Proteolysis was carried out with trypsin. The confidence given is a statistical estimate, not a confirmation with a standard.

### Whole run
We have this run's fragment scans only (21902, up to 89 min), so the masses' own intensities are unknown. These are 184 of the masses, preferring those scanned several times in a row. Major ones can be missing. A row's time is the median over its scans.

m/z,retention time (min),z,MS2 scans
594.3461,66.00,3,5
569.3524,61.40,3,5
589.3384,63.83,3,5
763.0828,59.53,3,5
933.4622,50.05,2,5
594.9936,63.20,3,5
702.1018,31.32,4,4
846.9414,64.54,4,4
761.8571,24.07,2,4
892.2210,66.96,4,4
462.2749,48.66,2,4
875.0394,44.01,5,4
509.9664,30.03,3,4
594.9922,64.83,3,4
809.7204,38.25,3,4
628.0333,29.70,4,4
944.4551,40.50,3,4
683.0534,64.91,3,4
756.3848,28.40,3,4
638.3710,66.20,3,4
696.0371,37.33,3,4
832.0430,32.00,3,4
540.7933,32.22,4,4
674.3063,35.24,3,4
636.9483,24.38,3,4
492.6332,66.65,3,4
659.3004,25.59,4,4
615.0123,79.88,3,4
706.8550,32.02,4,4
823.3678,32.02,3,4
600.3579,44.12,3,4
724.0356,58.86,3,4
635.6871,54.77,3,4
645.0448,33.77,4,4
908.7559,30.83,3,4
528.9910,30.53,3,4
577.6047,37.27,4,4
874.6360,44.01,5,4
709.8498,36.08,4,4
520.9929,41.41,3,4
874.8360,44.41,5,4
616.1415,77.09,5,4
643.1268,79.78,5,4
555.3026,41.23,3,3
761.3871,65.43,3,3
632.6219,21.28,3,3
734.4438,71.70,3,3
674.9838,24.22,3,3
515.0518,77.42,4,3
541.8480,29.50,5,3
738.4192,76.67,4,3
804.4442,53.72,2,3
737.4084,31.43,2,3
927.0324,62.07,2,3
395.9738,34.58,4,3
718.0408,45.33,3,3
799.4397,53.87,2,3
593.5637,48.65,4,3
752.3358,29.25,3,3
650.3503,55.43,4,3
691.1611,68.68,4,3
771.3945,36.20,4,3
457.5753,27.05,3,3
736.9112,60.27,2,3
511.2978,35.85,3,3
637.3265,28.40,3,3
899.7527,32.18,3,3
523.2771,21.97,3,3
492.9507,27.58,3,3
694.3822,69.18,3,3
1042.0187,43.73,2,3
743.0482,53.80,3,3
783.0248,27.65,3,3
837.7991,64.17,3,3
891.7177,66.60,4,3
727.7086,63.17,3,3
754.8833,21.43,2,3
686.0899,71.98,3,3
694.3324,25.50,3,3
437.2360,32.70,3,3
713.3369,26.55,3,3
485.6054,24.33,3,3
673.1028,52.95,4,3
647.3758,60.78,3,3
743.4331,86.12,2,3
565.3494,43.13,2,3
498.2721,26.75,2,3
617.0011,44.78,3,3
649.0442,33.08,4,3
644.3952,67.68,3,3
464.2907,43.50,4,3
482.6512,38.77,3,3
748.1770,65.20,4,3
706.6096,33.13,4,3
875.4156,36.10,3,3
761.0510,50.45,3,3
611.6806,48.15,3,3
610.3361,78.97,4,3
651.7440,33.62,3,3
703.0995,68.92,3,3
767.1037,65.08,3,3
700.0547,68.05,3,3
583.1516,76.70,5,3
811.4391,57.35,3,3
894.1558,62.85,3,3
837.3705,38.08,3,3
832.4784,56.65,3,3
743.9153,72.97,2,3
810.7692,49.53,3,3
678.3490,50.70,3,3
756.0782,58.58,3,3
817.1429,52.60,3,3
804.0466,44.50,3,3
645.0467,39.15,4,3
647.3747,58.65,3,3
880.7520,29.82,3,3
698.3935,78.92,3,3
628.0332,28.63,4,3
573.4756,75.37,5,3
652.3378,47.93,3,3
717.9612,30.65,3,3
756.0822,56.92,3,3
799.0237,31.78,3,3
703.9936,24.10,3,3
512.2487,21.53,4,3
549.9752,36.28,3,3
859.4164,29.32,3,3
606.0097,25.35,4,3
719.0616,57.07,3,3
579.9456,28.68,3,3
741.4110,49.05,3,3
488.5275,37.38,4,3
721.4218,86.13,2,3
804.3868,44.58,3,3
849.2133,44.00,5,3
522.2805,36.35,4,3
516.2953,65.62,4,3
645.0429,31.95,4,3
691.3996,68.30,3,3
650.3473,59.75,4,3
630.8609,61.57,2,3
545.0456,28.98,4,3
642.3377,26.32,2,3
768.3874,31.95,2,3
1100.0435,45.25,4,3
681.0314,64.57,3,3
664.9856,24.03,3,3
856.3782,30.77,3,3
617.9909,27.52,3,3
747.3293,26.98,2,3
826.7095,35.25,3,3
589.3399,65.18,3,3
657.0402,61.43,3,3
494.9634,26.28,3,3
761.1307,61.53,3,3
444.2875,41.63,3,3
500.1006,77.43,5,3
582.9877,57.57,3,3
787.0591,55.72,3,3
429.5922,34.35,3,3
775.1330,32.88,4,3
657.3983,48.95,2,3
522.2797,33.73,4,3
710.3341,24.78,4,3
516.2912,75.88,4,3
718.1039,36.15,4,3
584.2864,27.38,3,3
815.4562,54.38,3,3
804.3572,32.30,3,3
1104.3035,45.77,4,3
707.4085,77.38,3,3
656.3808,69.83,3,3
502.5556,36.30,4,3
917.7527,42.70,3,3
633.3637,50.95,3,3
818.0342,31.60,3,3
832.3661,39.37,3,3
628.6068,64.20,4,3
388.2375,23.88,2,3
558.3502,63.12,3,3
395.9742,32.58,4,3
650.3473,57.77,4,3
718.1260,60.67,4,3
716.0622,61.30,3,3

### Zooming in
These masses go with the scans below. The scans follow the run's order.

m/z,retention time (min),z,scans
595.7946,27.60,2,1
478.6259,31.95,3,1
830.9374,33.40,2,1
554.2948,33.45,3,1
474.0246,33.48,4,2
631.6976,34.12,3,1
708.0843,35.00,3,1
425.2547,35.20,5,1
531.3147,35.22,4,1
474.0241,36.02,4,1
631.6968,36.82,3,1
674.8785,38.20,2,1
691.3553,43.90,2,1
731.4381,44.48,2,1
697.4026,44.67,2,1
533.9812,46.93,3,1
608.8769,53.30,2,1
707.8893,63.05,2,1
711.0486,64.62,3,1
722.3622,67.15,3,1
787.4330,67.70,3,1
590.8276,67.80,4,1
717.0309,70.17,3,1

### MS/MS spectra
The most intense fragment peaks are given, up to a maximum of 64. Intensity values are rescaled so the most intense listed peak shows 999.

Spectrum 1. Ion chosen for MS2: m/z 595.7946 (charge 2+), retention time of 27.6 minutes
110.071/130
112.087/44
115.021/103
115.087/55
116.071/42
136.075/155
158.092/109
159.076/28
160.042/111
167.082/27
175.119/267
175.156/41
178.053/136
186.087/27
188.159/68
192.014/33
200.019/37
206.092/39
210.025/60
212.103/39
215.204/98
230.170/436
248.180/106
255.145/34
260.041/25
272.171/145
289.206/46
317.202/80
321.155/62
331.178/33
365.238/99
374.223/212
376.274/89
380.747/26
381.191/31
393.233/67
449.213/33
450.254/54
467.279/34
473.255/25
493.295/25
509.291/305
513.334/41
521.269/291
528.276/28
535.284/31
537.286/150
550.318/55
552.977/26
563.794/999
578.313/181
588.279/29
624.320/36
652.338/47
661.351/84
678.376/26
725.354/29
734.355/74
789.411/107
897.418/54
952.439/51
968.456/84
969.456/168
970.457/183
Candidates:
1) [TMT6plex]-YGQM[Oxidation]QYR: confident
Peak identities:
175.12,y1
393.23,b1
450.25,b2
578.31,b3
725.35,b4
158.09,y1-NH3
321.16,y2-NH3
449.21,y3-NH3
734.36,y6-CH4SO
661.35,b4-CH4SO
789.41,b5-CH4SO
365.24,a1
550.32,a3
563.79,precursor-CH4SO++
112.09,immonium R-NH3
136.08,immonium Y
230.17,tag ion

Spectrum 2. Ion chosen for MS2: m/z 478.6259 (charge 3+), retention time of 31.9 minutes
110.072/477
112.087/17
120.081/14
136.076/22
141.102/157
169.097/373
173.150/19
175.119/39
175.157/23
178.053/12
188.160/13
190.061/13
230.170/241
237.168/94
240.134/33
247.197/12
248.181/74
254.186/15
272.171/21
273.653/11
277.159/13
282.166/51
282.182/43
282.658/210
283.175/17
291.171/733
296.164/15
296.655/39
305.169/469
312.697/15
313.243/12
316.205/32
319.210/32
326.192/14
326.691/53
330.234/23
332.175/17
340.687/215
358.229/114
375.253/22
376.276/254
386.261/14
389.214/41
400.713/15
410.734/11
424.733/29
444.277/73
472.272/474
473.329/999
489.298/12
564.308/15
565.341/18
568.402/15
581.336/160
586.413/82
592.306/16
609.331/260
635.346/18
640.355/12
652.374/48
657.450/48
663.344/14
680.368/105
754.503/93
Candidates:
1) [TMT6plex]-QNHAPALPK[TMT6plex]: confident
Peak identities:
376.28,y1
473.33,y2
237.17,y2++
586.41,y3
657.45,y4
754.50,y5
358.23,b1
472.27,b2
609.33,b3
305.17,b3++
680.37,b4
340.69,b4++
389.21,b5++
424.73,b6++
568.40,y3-H2O
592.31,b3-NH3
296.16,b3-H2O++
296.66,b3-NH3++
663.34,b4-NH3
332.18,b4-NH3++
330.23,a1
444.28,a2
581.34,a3
652.37,a4
141.10,int AP-CO
169.10,int AP
240.13,int APA
282.18,int PAL
110.07,immonium H
230.17,tag ion

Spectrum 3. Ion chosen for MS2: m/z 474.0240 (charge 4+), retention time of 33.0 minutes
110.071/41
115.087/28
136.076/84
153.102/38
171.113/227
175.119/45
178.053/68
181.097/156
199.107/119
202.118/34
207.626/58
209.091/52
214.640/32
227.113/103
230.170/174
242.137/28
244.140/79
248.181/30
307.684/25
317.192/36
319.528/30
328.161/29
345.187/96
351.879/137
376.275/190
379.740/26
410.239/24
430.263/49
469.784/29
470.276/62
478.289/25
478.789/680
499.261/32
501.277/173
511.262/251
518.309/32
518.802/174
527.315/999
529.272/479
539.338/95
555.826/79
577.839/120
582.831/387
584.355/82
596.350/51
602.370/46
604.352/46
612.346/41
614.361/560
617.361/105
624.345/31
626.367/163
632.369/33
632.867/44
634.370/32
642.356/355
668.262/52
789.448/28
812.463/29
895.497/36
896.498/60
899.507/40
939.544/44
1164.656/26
Candidates:
1) SRTPSLPTPPTREPK[TMT6plex]: confident
Peak identities:
376.28,y1
602.37,y3
379.74,y4++
430.26,y5++
478.79,y6++
319.53,y6+++
527.32,y7++
351.88,y7+++
577.84,y8++
626.37,y9++
244.14,b2
345.19,b3
529.27,b5
642.36,b6
584.36,y3-H2O
939.54,y6-NH3
469.78,y6-H2O++
470.28,y6-NH3++
518.31,y7-H2O++
518.80,y7-NH3++
617.36,y9-H2O++
227.11,b2-NH3
328.16,b3-NH3
511.26,b5-H2O
624.35,b6-H2O
317.19,a3
501.28,a5
614.36,a6
171.11,int TP-CO
181.10,int TP-H2O
199.11,int TP
230.17,tag ion

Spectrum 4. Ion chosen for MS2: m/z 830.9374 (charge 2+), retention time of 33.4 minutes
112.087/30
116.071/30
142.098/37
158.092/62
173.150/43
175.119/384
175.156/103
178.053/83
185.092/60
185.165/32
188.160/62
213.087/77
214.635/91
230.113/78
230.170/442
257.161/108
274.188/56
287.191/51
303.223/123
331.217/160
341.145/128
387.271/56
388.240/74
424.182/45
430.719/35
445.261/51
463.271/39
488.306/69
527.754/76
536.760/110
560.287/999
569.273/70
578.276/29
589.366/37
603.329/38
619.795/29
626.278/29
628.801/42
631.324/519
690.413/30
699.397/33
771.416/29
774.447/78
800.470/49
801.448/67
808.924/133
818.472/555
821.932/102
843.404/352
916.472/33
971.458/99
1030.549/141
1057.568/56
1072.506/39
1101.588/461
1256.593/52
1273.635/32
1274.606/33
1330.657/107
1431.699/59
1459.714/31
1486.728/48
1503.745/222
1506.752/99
Candidates:
1) [TMT6plex]-TGGDAPDQTTTIVR: confident
Peak identities:
175.12,y1
274.19,y2
387.27,y3
589.37,y5
690.41,y6
818.47,y7
1030.55,y9
1101.59,y10
1273.64,y12
1330.66,y13
331.22,b1
388.24,b2
445.26,b3
560.29,b4
631.32,b5
843.40,b7
971.46,b8
1072.51,b9
1274.61,b11
158.09,y1-NH3
257.16,y2-NH3
801.45,y7-NH3
916.47,y8-NH3
1256.59,b11-H2O
303.22,a1
603.33,a5
821.93,precursor-H2O++
185.09,int PD-CO
213.09,int PD
230.11,int QT
341.15,int PDQ
112.09,immonium R-NH3
230.17,tag ion

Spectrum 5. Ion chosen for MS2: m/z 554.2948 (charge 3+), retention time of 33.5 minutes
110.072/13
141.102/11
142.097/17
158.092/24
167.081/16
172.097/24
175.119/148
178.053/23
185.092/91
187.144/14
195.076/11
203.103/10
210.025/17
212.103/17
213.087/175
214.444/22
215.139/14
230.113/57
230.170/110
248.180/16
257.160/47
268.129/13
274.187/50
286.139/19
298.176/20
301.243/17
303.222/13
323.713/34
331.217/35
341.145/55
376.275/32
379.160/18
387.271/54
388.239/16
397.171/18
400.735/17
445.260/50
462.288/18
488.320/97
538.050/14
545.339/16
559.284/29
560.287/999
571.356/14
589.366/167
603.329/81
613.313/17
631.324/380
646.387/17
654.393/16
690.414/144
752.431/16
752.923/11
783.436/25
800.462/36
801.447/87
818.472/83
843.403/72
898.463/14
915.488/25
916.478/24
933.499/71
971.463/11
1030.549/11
Same neutral mass as scan 4, at another charge and at about the same time. The peaks in common include scan 4's b8, y1, y2, y3, y5, y6, y7 and y9.
Candidates:
1) [TMT6plex]-TGGDAPDQTTTIVR: confident
Peak identities:
175.12,y1
274.19,y2
387.27,y3
488.32,y4
589.37,y5
690.41,y6
818.47,y7
933.50,y8
1030.55,y9
331.22,b1
388.24,b2
445.26,b3
560.29,b4
631.32,b5
843.40,b7
971.46,b8
158.09,y1-NH3
257.16,y2-NH3
571.36,y5-H2O
800.46,y7-H2O
801.45,y7-NH3
400.74,y7-H2O++
915.49,y8-H2O
916.48,y8-NH3
613.31,b5-H2O
303.22,a1
603.33,a5
185.09,int PD-CO
187.14,int TI-CO
203.10,int TT
212.10,int QT-H2O
213.09,int PD
215.14,int TI
230.11,int QT
341.15,int PDQ
230.17,tag ion

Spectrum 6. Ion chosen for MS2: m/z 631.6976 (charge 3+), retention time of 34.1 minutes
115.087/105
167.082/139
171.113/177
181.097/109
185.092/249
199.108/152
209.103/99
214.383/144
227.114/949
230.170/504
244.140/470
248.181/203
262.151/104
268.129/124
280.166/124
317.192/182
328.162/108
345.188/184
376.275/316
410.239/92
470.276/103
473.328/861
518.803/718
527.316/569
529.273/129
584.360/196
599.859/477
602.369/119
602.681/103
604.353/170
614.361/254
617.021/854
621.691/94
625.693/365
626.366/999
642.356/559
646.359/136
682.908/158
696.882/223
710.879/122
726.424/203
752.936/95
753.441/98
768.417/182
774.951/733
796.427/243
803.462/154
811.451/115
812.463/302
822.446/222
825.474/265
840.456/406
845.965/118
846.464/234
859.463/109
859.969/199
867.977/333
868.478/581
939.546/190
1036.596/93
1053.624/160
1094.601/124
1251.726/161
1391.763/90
The same neutral mass as scan 3, in a different charge state. Shared peaks include scan 3's b2, b3, b5, b6, y1, y3, y7++ and y9++.
Candidates:
1) SRTPSLPTPPTREPK[TMT6plex]: confident
Peak identities:
376.28,y1
473.33,y2
602.37,y3
1053.62,y7
527.32,y7++
1251.73,y9
626.37,y9++
682.91,y10++
726.42,y11++
774.95,y12++
825.47,y13++
602.68,y14+++
244.14,b2
345.19,b3
529.27,b5
642.36,b6
840.46,b8
646.36,b12++
710.88,b13++
584.36,y3-H2O
939.55,y6-NH3
470.28,y6-NH3++
1036.60,y7-NH3
518.80,y7-NH3++
227.11,b2-NH3
328.16,b3-NH3
822.45,b8-H2O
317.19,a3
614.36,a6
812.46,a8
625.69,precursor-H2O+++
167.08,int PS-H2O
171.11,int TP-CO
181.10,int TP-H2O
185.09,int PS
199.11,int TP
230.17,tag ion

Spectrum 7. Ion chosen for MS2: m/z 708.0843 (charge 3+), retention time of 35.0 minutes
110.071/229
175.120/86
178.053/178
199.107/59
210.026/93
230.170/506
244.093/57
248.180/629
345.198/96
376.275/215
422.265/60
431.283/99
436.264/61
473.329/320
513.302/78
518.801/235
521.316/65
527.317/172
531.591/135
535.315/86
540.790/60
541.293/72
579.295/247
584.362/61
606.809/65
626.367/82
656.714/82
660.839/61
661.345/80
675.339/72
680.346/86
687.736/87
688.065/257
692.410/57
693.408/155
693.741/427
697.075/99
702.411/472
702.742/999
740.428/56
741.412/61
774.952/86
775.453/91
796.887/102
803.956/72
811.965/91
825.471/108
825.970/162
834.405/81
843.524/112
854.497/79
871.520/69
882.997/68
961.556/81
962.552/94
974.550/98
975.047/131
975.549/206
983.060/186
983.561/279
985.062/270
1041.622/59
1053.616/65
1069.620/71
Against scan 6, the neutral mass is about 229.16 Da heavier. Recurring here: that scan's y1, y2, y7++, y9++ and y12++. Moved by the same mass, divided by the ion's charge: scan 6's b6 to 871.52, b8 to 1069.62, b13++ to 825.47.
Candidates:
1) [TMT6plex]-SRTPSLPTPPTREPK[TMT6plex]: probable
Peak identities:
376.28,y1
473.33,y2
527.32,y7++
626.37,y9++
774.95,y12++
871.52,b6
436.26,b6++
1069.62,b8
535.32,b8++
825.47,b13++
584.36,y3-H2O
518.80,y7-NH3++
740.43,b5-H2O
741.41,b5-NH3
854.50,b6-NH3
843.52,a6
1041.62,a8
702.41,precursor-NH3+++
230.17,tag ion
702.74,precursor-NH3+++ isotope
775.45,y12++ isotope
825.97,b13++ isotope

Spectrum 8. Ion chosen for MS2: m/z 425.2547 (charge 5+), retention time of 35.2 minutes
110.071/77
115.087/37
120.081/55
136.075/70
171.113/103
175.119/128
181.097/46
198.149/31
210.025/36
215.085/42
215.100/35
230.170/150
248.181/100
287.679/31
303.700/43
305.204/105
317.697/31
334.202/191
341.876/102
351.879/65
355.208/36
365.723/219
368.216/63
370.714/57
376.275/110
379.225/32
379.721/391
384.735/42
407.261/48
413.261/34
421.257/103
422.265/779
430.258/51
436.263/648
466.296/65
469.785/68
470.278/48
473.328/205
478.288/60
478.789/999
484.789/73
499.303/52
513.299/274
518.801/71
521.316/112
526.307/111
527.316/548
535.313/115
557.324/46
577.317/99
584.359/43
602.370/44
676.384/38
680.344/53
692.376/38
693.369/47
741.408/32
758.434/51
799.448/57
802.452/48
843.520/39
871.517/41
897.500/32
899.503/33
Same neutral mass as scan 7, in a different charge state and at about the same time. Shared peaks include scan 7's b6, b6++, b8++, y1, y2 and y7++.
Candidates:
1) [TMT6plex]-SRTPSLPTPPTREPK[TMT6plex]: confident
Peak identities:
376.28,y1
473.33,y2
602.37,y3
430.26,y5++
478.79,y6++
527.32,y7++
351.88,y7+++
287.68,b3++
758.43,b5
379.72,b5++
871.52,b6
436.26,b6++
484.79,b7++
535.31,b8++
584.36,y3-H2O
421.26,y5-H2O++
469.79,y6-H2O++
470.28,y6-NH3++
518.80,y7-NH3++
557.32,b3-NH3
741.41,b5-NH3
370.71,b5-H2O++
526.31,b8-H2O++
843.52,a6
355.21,int RTP
230.17,tag ion

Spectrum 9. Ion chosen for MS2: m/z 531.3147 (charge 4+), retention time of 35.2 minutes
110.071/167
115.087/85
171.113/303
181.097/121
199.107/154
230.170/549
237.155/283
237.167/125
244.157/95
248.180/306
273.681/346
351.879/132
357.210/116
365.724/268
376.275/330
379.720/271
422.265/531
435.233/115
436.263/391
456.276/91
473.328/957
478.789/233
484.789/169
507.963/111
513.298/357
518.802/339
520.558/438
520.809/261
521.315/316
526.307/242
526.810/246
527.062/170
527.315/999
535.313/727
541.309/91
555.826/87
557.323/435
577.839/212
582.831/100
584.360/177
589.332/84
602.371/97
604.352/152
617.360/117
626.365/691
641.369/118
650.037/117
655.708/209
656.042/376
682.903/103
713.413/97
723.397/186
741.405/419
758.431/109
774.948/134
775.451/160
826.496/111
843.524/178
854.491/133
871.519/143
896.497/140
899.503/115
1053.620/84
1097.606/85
The same neutral mass as scan 7, in a different charge state and at about the same time. Recurring here: scan 7's b6, b6++, b8++, y1, y2, y7++, y9++ and y12++.
Candidates:
1) [TMT6plex]-SRTPSLPTPPTREPK[TMT6plex]: confident
Peak identities:
376.28,y1
473.33,y2
237.17,y2++
602.37,y3
478.79,y6++
1053.62,y7
527.32,y7++
351.88,y7+++
577.84,y8++
626.37,y9++
774.95,y12++
237.16,b2++
758.43,b5
379.72,b5++
871.52,b6
436.26,b6++
484.79,b7++
535.31,b8++
584.36,y3-H2O
518.80,y7-NH3++
617.36,y9-H2O++
456.28,b2-NH3
557.32,b3-NH3
741.41,b5-NH3
854.49,b6-NH3
526.31,b8-H2O++
843.52,a6
526.81,precursor-H2O++++
527.06,precursor-NH3++++
171.11,int TP-CO
181.10,int TP-H2O
199.11,int TP
230.17,tag ion
775.45,y12++ isotope

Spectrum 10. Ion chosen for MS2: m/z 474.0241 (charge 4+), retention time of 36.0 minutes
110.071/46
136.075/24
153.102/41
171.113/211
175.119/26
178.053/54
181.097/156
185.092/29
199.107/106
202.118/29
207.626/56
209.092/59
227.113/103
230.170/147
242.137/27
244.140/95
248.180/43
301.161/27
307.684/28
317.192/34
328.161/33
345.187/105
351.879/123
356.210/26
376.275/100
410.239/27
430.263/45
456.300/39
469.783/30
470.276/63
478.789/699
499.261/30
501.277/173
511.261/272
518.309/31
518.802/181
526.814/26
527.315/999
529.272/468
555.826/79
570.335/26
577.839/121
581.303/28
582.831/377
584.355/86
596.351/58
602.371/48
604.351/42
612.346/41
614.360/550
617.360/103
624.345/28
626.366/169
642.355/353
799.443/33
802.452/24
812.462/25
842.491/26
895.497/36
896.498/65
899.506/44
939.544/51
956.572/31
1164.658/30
The same precursor as scan 3, but 3 min later. The peaks in common include scan 3's y1, y3, y5++, y6++, y7++, y7+++, y8++ and y9++.
Candidates:
1) SRTPSLPTPPTREPK[TMT6plex]: confident
Peak identities:
376.28,y1
602.37,y3
430.26,y5++
956.57,y6
478.79,y6++
527.32,y7++
351.88,y7+++
577.84,y8++
626.37,y9++
244.14,b2
345.19,b3
529.27,b5
642.36,b6
456.30,y2-NH3
584.36,y3-H2O
842.49,y5-NH3
939.54,y6-NH3
469.78,y6-H2O++
470.28,y6-NH3++
518.31,y7-H2O++
518.80,y7-NH3++
617.36,y9-H2O++
227.11,b2-NH3
328.16,b3-NH3
511.26,b5-H2O
624.35,b6-H2O
317.19,a3
501.28,a5
614.36,a6
171.11,int TP-CO
181.10,int TP-H2O
185.09,int PS
199.11,int TP
581.30,int PPTRE
230.17,tag ion

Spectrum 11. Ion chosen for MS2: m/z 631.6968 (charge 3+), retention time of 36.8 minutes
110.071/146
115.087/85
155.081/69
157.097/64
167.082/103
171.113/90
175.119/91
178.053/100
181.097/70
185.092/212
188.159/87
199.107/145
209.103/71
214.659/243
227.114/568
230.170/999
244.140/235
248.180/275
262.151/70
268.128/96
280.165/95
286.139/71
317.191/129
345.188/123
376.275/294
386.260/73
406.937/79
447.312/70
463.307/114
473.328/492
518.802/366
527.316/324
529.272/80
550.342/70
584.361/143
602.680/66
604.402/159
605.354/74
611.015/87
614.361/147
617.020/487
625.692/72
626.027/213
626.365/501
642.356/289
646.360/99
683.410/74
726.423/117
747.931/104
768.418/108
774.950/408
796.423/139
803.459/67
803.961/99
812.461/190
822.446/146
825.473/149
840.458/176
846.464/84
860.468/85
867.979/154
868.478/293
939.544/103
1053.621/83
Same neutral mass as scan 10, in a different charge state. The peaks in common include scan 10's b2, b3, b5, b6, y1, y7++ and y9++.
Candidates:
1) SRTPSLPTPPTREPK[TMT6plex]: confident
Peak identities:
376.28,y1
473.33,y2
1053.62,y7
527.32,y7++
626.37,y9++
726.42,y11++
774.95,y12++
825.47,y13++
244.14,b2
345.19,b3
529.27,b5
642.36,b6
840.46,b8
646.36,b12++
584.36,y3-H2O
939.54,y6-NH3
518.80,y7-NH3++
227.11,b2-NH3
822.45,b8-H2O
317.19,a3
614.36,a6
812.46,a8
625.69,precursor-H2O+++
626.03,precursor-NH3+++
157.10,int PS-CO
167.08,int PS-H2O
171.11,int TP-CO
181.10,int TP-H2O
185.09,int PS
199.11,int TP
268.13,int TPS-H2O
286.14,int TPS
230.17,tag ion

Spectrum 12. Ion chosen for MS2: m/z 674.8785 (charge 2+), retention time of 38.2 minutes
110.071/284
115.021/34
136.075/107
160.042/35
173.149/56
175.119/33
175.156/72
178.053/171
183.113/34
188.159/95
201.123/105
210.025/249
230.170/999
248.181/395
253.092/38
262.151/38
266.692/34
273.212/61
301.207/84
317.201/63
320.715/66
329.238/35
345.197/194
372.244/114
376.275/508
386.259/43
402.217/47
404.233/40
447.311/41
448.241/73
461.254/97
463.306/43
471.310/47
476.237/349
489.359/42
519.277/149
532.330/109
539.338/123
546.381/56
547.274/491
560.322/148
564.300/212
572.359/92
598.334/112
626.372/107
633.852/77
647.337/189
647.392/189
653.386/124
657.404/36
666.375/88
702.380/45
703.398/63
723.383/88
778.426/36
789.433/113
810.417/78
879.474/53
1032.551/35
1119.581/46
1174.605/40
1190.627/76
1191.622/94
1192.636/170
Candidates:
1) [TMT6plex]-SSGVYSYK[TMT6plex]: confident
Peak identities:
376.28,y1
539.34,y2
626.37,y3
789.43,y4
1032.55,y7
317.20,b1
404.23,b2
461.25,b3
560.32,b4
723.38,b5
810.42,b6
532.33,a4
136.08,immonium Y
230.17,tag ion
Apparently also in the isolation window: [TMT6plex]-AAVTMPSSK[TMT6plex] (2+, m/z 675.40): b2 372.24, y2 463.31, b3 471.31, b4 572.36, y4 647.39, b5 703.40, y5 778.43, y6 879.47

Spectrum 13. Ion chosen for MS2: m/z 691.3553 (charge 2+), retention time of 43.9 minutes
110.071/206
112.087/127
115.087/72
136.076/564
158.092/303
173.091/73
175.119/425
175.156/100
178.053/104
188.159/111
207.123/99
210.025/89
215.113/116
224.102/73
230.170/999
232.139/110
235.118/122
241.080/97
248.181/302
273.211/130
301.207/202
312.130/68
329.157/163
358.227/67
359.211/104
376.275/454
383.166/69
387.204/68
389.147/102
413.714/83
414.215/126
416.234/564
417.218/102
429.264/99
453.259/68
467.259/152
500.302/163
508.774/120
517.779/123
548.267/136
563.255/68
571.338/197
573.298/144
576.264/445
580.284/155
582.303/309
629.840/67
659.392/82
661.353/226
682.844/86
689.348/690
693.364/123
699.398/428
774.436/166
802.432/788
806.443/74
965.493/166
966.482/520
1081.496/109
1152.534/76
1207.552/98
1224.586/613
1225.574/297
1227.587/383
Candidates:
1) [TMT6plex]-ADC[Carbamidomethyl]LLYANGR: confident
Peak identities:
175.12,y1
232.14,y2
417.22,y4
580.28,y5
693.36,y6
806.44,y7
966.48,y8
1081.50,y9
301.21,b1
416.23,b2
576.26,b3
689.35,b4
802.43,b5
965.49,b6
158.09,y1-NH3
215.11,y2-NH3
329.16,y3-NH3
563.26,y5-NH3
273.21,a1
548.27,a3
661.35,a4
774.44,a5
682.84,precursor-NH3++
387.20,int C[Carbamidomethyl]LL
389.15,int DC[Carbamidomethyl]L
112.09,immonium R-NH3
136.08,immonium Y
230.17,tag ion

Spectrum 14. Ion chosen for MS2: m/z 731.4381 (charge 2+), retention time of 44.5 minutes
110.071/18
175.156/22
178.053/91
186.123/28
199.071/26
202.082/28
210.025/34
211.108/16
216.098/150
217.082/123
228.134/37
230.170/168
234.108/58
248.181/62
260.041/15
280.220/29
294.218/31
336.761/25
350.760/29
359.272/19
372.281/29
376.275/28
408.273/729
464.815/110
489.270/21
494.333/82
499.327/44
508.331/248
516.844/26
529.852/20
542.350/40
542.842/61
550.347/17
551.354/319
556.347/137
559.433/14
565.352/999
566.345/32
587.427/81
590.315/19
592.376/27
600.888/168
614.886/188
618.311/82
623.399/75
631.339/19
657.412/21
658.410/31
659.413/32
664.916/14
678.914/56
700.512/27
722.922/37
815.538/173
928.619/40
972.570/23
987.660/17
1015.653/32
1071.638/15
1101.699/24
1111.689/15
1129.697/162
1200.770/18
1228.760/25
Candidates:
1) [TMT6plex]-K[TMT6plex]LDLSNVQS: confident
Peak identities:
234.11,y2
587.43,b1
700.51,b2
815.54,b3
928.62,b4
464.82,b4++
1015.65,b5
508.33,b5++
1129.70,b6
565.35,b6++
1228.76,b7
614.89,b7++
678.91,b8++
216.10,y2-H2O
217.08,y2-NH3
499.33,b5-H2O++
1111.69,b6-H2O
556.35,b6-H2O++
559.43,a1
987.66,a5
1101.70,a6
1200.77,a7
722.92,precursor-NH3++
202.08,int SN
228.13,int VQ
230.17,tag ion

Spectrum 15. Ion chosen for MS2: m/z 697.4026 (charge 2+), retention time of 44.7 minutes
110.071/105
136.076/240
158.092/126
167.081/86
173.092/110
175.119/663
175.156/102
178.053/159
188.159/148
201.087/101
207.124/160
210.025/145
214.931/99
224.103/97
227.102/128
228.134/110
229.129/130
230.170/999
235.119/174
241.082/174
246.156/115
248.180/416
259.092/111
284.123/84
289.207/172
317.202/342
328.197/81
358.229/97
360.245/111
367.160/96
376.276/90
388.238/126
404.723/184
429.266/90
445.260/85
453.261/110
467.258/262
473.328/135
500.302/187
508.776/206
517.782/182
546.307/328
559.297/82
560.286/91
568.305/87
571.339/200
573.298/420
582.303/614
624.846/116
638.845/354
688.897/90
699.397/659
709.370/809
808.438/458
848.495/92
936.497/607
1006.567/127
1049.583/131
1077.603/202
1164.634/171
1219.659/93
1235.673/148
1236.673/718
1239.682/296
Candidates:
1) [TMT6plex]-SAGTYVQIVAR: confident
Peak identities:
175.12,y1
246.16,y2
848.50,y7
1006.57,y9
1077.60,y10
317.20,b1
388.24,b2
445.26,b3
546.31,b4
709.37,b5
808.44,b6
936.50,b7
1049.58,b8
158.09,y1-NH3
229.13,y2-NH3
328.20,y3-NH3
289.21,a1
360.25,a2
136.08,immonium Y
230.17,tag ion

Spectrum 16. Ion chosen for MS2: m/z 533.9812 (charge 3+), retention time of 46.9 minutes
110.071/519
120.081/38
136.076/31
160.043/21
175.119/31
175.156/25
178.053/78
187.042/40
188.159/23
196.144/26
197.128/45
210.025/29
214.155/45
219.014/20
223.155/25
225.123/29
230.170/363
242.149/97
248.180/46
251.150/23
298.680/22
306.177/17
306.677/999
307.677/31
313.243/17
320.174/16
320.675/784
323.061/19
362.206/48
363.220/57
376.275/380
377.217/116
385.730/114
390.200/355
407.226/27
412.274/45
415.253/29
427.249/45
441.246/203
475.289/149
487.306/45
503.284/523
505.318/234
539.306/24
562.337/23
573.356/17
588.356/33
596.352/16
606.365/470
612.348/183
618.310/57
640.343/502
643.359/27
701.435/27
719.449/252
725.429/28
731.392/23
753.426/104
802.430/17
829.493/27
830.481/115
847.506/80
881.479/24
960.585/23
Candidates:
1) [TMT6plex]-C[Carbamidomethyl]LHLQLTEK[TMT6plex]: confident
Peak identities:
376.28,y1
505.32,y2
606.37,y3
719.45,y4
847.51,y5
960.59,y6
390.20,b1
503.28,b2
640.34,b3
320.68,b3++
753.43,b4
377.22,b4++
881.48,b5
441.25,b5++
487.31,y2-H2O
588.36,y3-H2O
701.44,y4-H2O
829.49,y5-H2O
830.48,y5-NH3
415.25,y5-H2O++
539.31,b7-H2O++
362.21,a1
475.29,a2
612.35,a3
725.43,a4
214.16,int LQ-CO
223.16,int LH-CO
242.15,int LQ
251.15,int LH
110.07,immonium H
230.17,tag ion

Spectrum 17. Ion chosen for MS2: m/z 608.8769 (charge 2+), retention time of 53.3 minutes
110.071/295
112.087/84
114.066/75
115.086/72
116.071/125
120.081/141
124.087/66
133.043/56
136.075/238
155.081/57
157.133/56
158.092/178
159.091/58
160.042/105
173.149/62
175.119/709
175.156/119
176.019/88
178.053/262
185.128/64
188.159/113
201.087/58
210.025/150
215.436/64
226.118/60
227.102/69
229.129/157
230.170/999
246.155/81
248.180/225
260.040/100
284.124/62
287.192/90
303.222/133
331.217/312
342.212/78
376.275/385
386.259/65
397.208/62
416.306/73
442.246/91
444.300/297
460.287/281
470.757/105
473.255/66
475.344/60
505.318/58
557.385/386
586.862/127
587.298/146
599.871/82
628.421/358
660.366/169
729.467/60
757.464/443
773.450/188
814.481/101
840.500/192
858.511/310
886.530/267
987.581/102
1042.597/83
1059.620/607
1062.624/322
Candidates:
1) [TMT6plex]-TLLAETLAR: confident
Peak identities:
175.12,y1
246.16,y2
460.29,y4
660.37,y6
773.45,y7
886.53,y8
331.22,b1
444.30,b2
557.39,b3
628.42,b4
757.46,b5
858.51,b6
158.09,y1-NH3
229.13,y2-NH3
342.21,y3-NH3
840.50,b6-H2O
303.22,a1
416.31,a2
729.47,a5
599.87,precursor-H2O++
157.13,int LA-CO
185.13,int LA
201.09,int AE
112.09,immonium R-NH3
230.17,tag ion

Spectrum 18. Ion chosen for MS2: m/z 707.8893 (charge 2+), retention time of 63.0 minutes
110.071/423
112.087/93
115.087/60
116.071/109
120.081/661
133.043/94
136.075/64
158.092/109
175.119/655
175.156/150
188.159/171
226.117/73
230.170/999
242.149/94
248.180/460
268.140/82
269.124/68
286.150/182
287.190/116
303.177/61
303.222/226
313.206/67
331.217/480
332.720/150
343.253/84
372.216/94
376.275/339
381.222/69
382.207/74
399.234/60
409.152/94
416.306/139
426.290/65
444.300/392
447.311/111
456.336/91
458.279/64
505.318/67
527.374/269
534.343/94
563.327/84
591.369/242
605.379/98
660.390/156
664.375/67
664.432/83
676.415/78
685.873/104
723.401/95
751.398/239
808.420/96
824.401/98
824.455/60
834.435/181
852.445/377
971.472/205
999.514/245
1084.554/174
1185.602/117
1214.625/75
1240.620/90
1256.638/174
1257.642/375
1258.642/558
Candidates:
1) [TMT6plex]-TIFC[Carbamidomethyl]TFLQR: confident
Peak identities:
175.12,y1
303.18,y2
563.33,y4
664.38,y5
824.40,y6
971.47,y7
1084.55,y8
331.22,b1
444.30,b2
591.37,b3
751.40,b4
852.45,b5
999.51,b6
158.09,y1-NH3
286.15,y2-NH3
399.23,y3-NH3
426.29,b2-H2O
834.44,b5-H2O
303.22,a1
416.31,a2
723.40,a4
824.46,a5
242.15,int LQ
409.15,int FC[Carbamidomethyl]T
112.09,immonium R-NH3
120.08,immonium F
133.04,immonium C(cam)
230.17,tag ion

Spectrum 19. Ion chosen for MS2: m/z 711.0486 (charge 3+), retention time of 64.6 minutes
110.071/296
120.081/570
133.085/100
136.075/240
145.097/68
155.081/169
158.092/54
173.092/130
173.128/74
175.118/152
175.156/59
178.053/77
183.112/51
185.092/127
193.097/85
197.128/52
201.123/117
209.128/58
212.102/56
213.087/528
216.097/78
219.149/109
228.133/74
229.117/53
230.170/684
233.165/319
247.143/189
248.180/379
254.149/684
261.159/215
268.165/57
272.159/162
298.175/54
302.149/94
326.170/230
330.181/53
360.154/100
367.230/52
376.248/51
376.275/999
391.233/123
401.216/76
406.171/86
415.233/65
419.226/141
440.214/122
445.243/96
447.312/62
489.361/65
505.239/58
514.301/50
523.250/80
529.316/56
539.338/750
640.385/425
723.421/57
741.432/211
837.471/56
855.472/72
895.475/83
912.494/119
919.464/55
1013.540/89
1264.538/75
Candidates:
1) ATVFIFPDLNTGNTTYK[TMT6plex]: confident
Peak identities:
376.28,y1
539.34,y2
640.39,y3
741.43,y4
855.47,y5
912.49,y6
1013.54,y7
173.09,b2
272.16,b3
419.23,b4
723.42,y4-H2O
837.47,y5-H2O
895.48,y6-NH3
155.08,b2-H2O
254.15,b3-H2O
401.22,b4-H2O
514.30,b5-H2O
145.10,a2
391.23,a4
173.13,int TV-CO
183.11,int TV-H2O
185.09,int PD-CO
201.12,int TV
213.09,int PD
216.10,int NT
219.15,int VF-CO
228.13,int LN
229.12,int DL
233.17,int FI-CO
247.14,int VF
261.16,int FI
326.17,int PDL
360.15,int FPD
440.21,int PDLN
120.08,immonium F
136.08,immonium Y
230.17,tag ion

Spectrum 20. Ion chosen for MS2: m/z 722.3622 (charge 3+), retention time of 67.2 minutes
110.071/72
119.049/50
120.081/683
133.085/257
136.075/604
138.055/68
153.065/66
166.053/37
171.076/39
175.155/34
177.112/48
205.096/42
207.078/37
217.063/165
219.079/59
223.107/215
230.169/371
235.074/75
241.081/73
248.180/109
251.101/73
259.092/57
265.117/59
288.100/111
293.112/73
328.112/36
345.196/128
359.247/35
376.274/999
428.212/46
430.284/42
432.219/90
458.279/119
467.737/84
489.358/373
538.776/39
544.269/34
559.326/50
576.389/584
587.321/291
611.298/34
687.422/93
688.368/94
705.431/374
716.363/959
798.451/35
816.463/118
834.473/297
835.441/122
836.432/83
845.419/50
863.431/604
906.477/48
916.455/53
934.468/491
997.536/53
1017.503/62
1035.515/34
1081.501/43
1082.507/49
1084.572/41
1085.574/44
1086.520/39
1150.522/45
Candidates:
1) [TMT6plex]-DLEEFAM[Oxidation]SYEESLK[TMT6plex]: confident
Peak identities:
376.27,y1
489.36,y2
576.39,y3
705.43,y4
834.47,y5
997.54,y6
1084.57,y7
345.20,b1
458.28,b2
587.32,b3
716.36,b4
863.43,b5
934.47,b6
1081.50,b7
359.25,y1-NH3
687.42,y4-H2O
816.46,y5-H2O
845.42,b5-H2O
916.46,b6-H2O
1017.50,b7-CH4SO
1150.52,b8-H2O
430.28,a2
559.33,a3
688.37,a4
835.44,a5
906.48,a6
207.08,int M[Oxidation]S-CO
217.06,int M[Oxidation]S-H2O
219.08,int AM[Oxidation]
223.11,int SY-CO
235.07,int M[Oxidation]S
241.08,int EE-H2O
251.10,int SY
259.09,int EE
265.12,int YE-CO
293.11,int YE
120.08,immonium F
136.08,immonium Y
230.17,tag ion
1082.51,b7 isotope
1085.57,y7 isotope

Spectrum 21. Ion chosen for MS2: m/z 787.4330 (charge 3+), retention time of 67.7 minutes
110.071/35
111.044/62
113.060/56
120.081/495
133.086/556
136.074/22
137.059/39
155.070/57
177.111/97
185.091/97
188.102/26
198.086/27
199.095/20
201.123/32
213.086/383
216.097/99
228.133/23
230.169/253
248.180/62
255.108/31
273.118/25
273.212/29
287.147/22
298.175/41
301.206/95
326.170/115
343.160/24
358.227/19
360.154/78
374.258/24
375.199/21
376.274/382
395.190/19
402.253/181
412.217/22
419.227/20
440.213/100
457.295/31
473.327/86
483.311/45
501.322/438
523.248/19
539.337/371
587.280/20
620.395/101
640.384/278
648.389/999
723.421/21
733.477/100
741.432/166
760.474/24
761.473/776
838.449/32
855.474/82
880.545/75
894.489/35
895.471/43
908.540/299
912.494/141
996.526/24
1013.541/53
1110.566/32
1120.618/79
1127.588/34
Against scan 19, this peptide measures about 229.15 Da heavier. The peaks in common include scan 19's y1, y2, y3, y4, y5, y6 and y7. Moved by the same mass: that scan's b2 to 402.25, b3 to 501.32, b4 to 648.39.
Candidates:
1) [TMT6plex]-ATVFIFPDLNTGNTTYK[TMT6plex]: confident
Peak identities:
376.27,y1
539.34,y2
640.38,y3
741.43,y4
855.47,y5
912.49,y6
1013.54,y7
1127.59,y8
301.21,b1
402.25,b2
501.32,b3
648.39,b4
761.47,b5
908.54,b6
1120.62,b8
723.42,y4-H2O
838.45,y5-NH3
894.49,y6-H2O
895.47,y6-NH3
1110.57,y8-NH3
483.31,b3-H2O
273.21,a1
374.26,a2
473.33,a3
620.40,a4
733.48,a5
880.55,a6
185.09,int PD-CO
188.10,int NT-CO
198.09,int NT-H2O
201.12,int TV
213.09,int PD
216.10,int NT
228.13,int LN
255.11,int NTG-H2O
273.12,int NTG
326.17,int PDL
343.16,int DLN
360.15,int FPD
440.21,int PDLN
120.08,immonium F
136.07,immonium Y
230.17,tag ion

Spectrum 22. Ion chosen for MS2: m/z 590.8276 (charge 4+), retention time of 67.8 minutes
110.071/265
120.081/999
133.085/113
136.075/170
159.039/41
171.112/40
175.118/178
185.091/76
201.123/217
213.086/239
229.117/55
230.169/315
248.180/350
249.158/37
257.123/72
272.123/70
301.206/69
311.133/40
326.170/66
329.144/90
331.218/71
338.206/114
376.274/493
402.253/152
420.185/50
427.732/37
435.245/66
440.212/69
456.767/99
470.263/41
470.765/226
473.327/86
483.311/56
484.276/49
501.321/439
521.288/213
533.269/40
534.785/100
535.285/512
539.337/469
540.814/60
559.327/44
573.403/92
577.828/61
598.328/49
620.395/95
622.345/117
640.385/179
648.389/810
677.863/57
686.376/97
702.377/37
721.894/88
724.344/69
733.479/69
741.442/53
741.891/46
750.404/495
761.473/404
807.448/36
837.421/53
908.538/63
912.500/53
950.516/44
Same neutral mass as scan 21, in a different charge state and at about the same time. Shared peaks include scan 21's b3, b4, b5, b6, y1, y2, y3 and y6.
Candidates:
1) [TMT6plex]-ATVFIFPDLNTGNTTYK[TMT6plex]: confident
Peak identities:
376.27,y1
539.34,y2
640.39,y3
912.50,y6
301.21,b1
402.25,b2
501.32,b3
648.39,b4
761.47,b5
908.54,b6
483.31,b3-H2O
473.33,a3
620.40,a4
733.48,a5
185.09,int PD-CO
201.12,int TV
213.09,int PD
229.12,int DL
326.17,int PDL
440.21,int PDLN
120.08,immonium F
136.08,immonium Y
230.17,tag ion

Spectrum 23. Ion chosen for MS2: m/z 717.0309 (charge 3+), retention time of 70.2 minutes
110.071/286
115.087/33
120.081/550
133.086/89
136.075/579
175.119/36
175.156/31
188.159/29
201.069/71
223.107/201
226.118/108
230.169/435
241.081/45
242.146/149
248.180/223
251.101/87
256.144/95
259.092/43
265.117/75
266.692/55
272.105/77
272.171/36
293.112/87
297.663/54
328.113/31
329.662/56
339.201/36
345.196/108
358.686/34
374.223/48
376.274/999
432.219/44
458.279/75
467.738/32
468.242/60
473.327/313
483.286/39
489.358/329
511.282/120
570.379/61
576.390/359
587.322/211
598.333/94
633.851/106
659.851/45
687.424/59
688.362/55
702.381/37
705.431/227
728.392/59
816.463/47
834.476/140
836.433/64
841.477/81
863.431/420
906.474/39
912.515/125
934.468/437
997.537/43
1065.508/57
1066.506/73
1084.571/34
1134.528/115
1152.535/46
Against scan 20, this peptide measures about 15.99 Da lighter. Shared peaks include that scan's b6, y1, y2, y3, y4, y5, y6 and y7. Moved by the same mass: that scan's b7 to 1065.51.
Candidates:
1) [TMT6plex]-DLEEFAMSYEESLK[TMT6plex]: confident
Peak identities:
376.27,y1
489.36,y2
576.39,y3
705.43,y4
834.48,y5
997.54,y6
1084.57,y7
345.20,b1
458.28,b2
587.32,b3
863.43,b5
934.47,b6
1065.51,b7
1152.54,b8
687.42,y4-H2O
816.46,y5-H2O
1134.53,b8-H2O
906.47,a6
223.11,int SY-CO
241.08,int EE-H2O
251.10,int SY
259.09,int EE
265.12,int YE-CO
293.11,int YE
120.08,immonium F
136.08,immonium Y
230.17,tag ion
1066.51,b7 isotope

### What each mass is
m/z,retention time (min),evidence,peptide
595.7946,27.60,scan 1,[TMT6plex]-YGQM[Oxidation]QYR
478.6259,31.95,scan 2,[TMT6plex]-QNHAPALPK[TMT6plex]
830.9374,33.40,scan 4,[TMT6plex]-TGGDAPDQTTTIVR
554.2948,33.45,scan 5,[TMT6plex]-TGGDAPDQTTTIVR
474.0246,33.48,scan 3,SRTPSLPTPPTREPK[TMT6plex]
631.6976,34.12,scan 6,SRTPSLPTPPTREPK[TMT6plex]
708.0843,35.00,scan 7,[TMT6plex]-SRTPSLPTPPTREPK[TMT6plex]
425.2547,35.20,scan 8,[TMT6plex]-SRTPSLPTPPTREPK[TMT6plex]
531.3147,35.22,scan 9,[TMT6plex]-SRTPSLPTPPTREPK[TMT6plex]
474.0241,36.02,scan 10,SRTPSLPTPPTREPK[TMT6plex]
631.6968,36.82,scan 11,SRTPSLPTPPTREPK[TMT6plex]
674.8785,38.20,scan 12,[TMT6plex]-SSGVYSYK[TMT6plex]
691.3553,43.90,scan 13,[TMT6plex]-ADC[Carbamidomethyl]LLYANGR
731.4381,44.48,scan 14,[TMT6plex]-K[TMT6plex]LDLSNVQS
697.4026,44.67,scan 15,[TMT6plex]-SAGTYVQIVAR
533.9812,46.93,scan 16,[TMT6plex]-C[Carbamidomethyl]LHLQLTEK[TMT6plex]
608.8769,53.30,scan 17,[TMT6plex]-TLLAETLAR
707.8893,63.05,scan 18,[TMT6plex]-TIFC[Carbamidomethyl]TFLQR
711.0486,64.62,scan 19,ATVFIFPDLNTGNTTYK[TMT6plex]
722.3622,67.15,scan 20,[TMT6plex]-DLEEFAM[Oxidation]SYEESLK[TMT6plex]
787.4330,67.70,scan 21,[TMT6plex]-ATVFIFPDLNTGNTTYK[TMT6plex]
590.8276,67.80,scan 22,[TMT6plex]-ATVFIFPDLNTGNTTYK[TMT6plex]
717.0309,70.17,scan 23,[TMT6plex]-DLEEFAMSYEESLK[TMT6plex]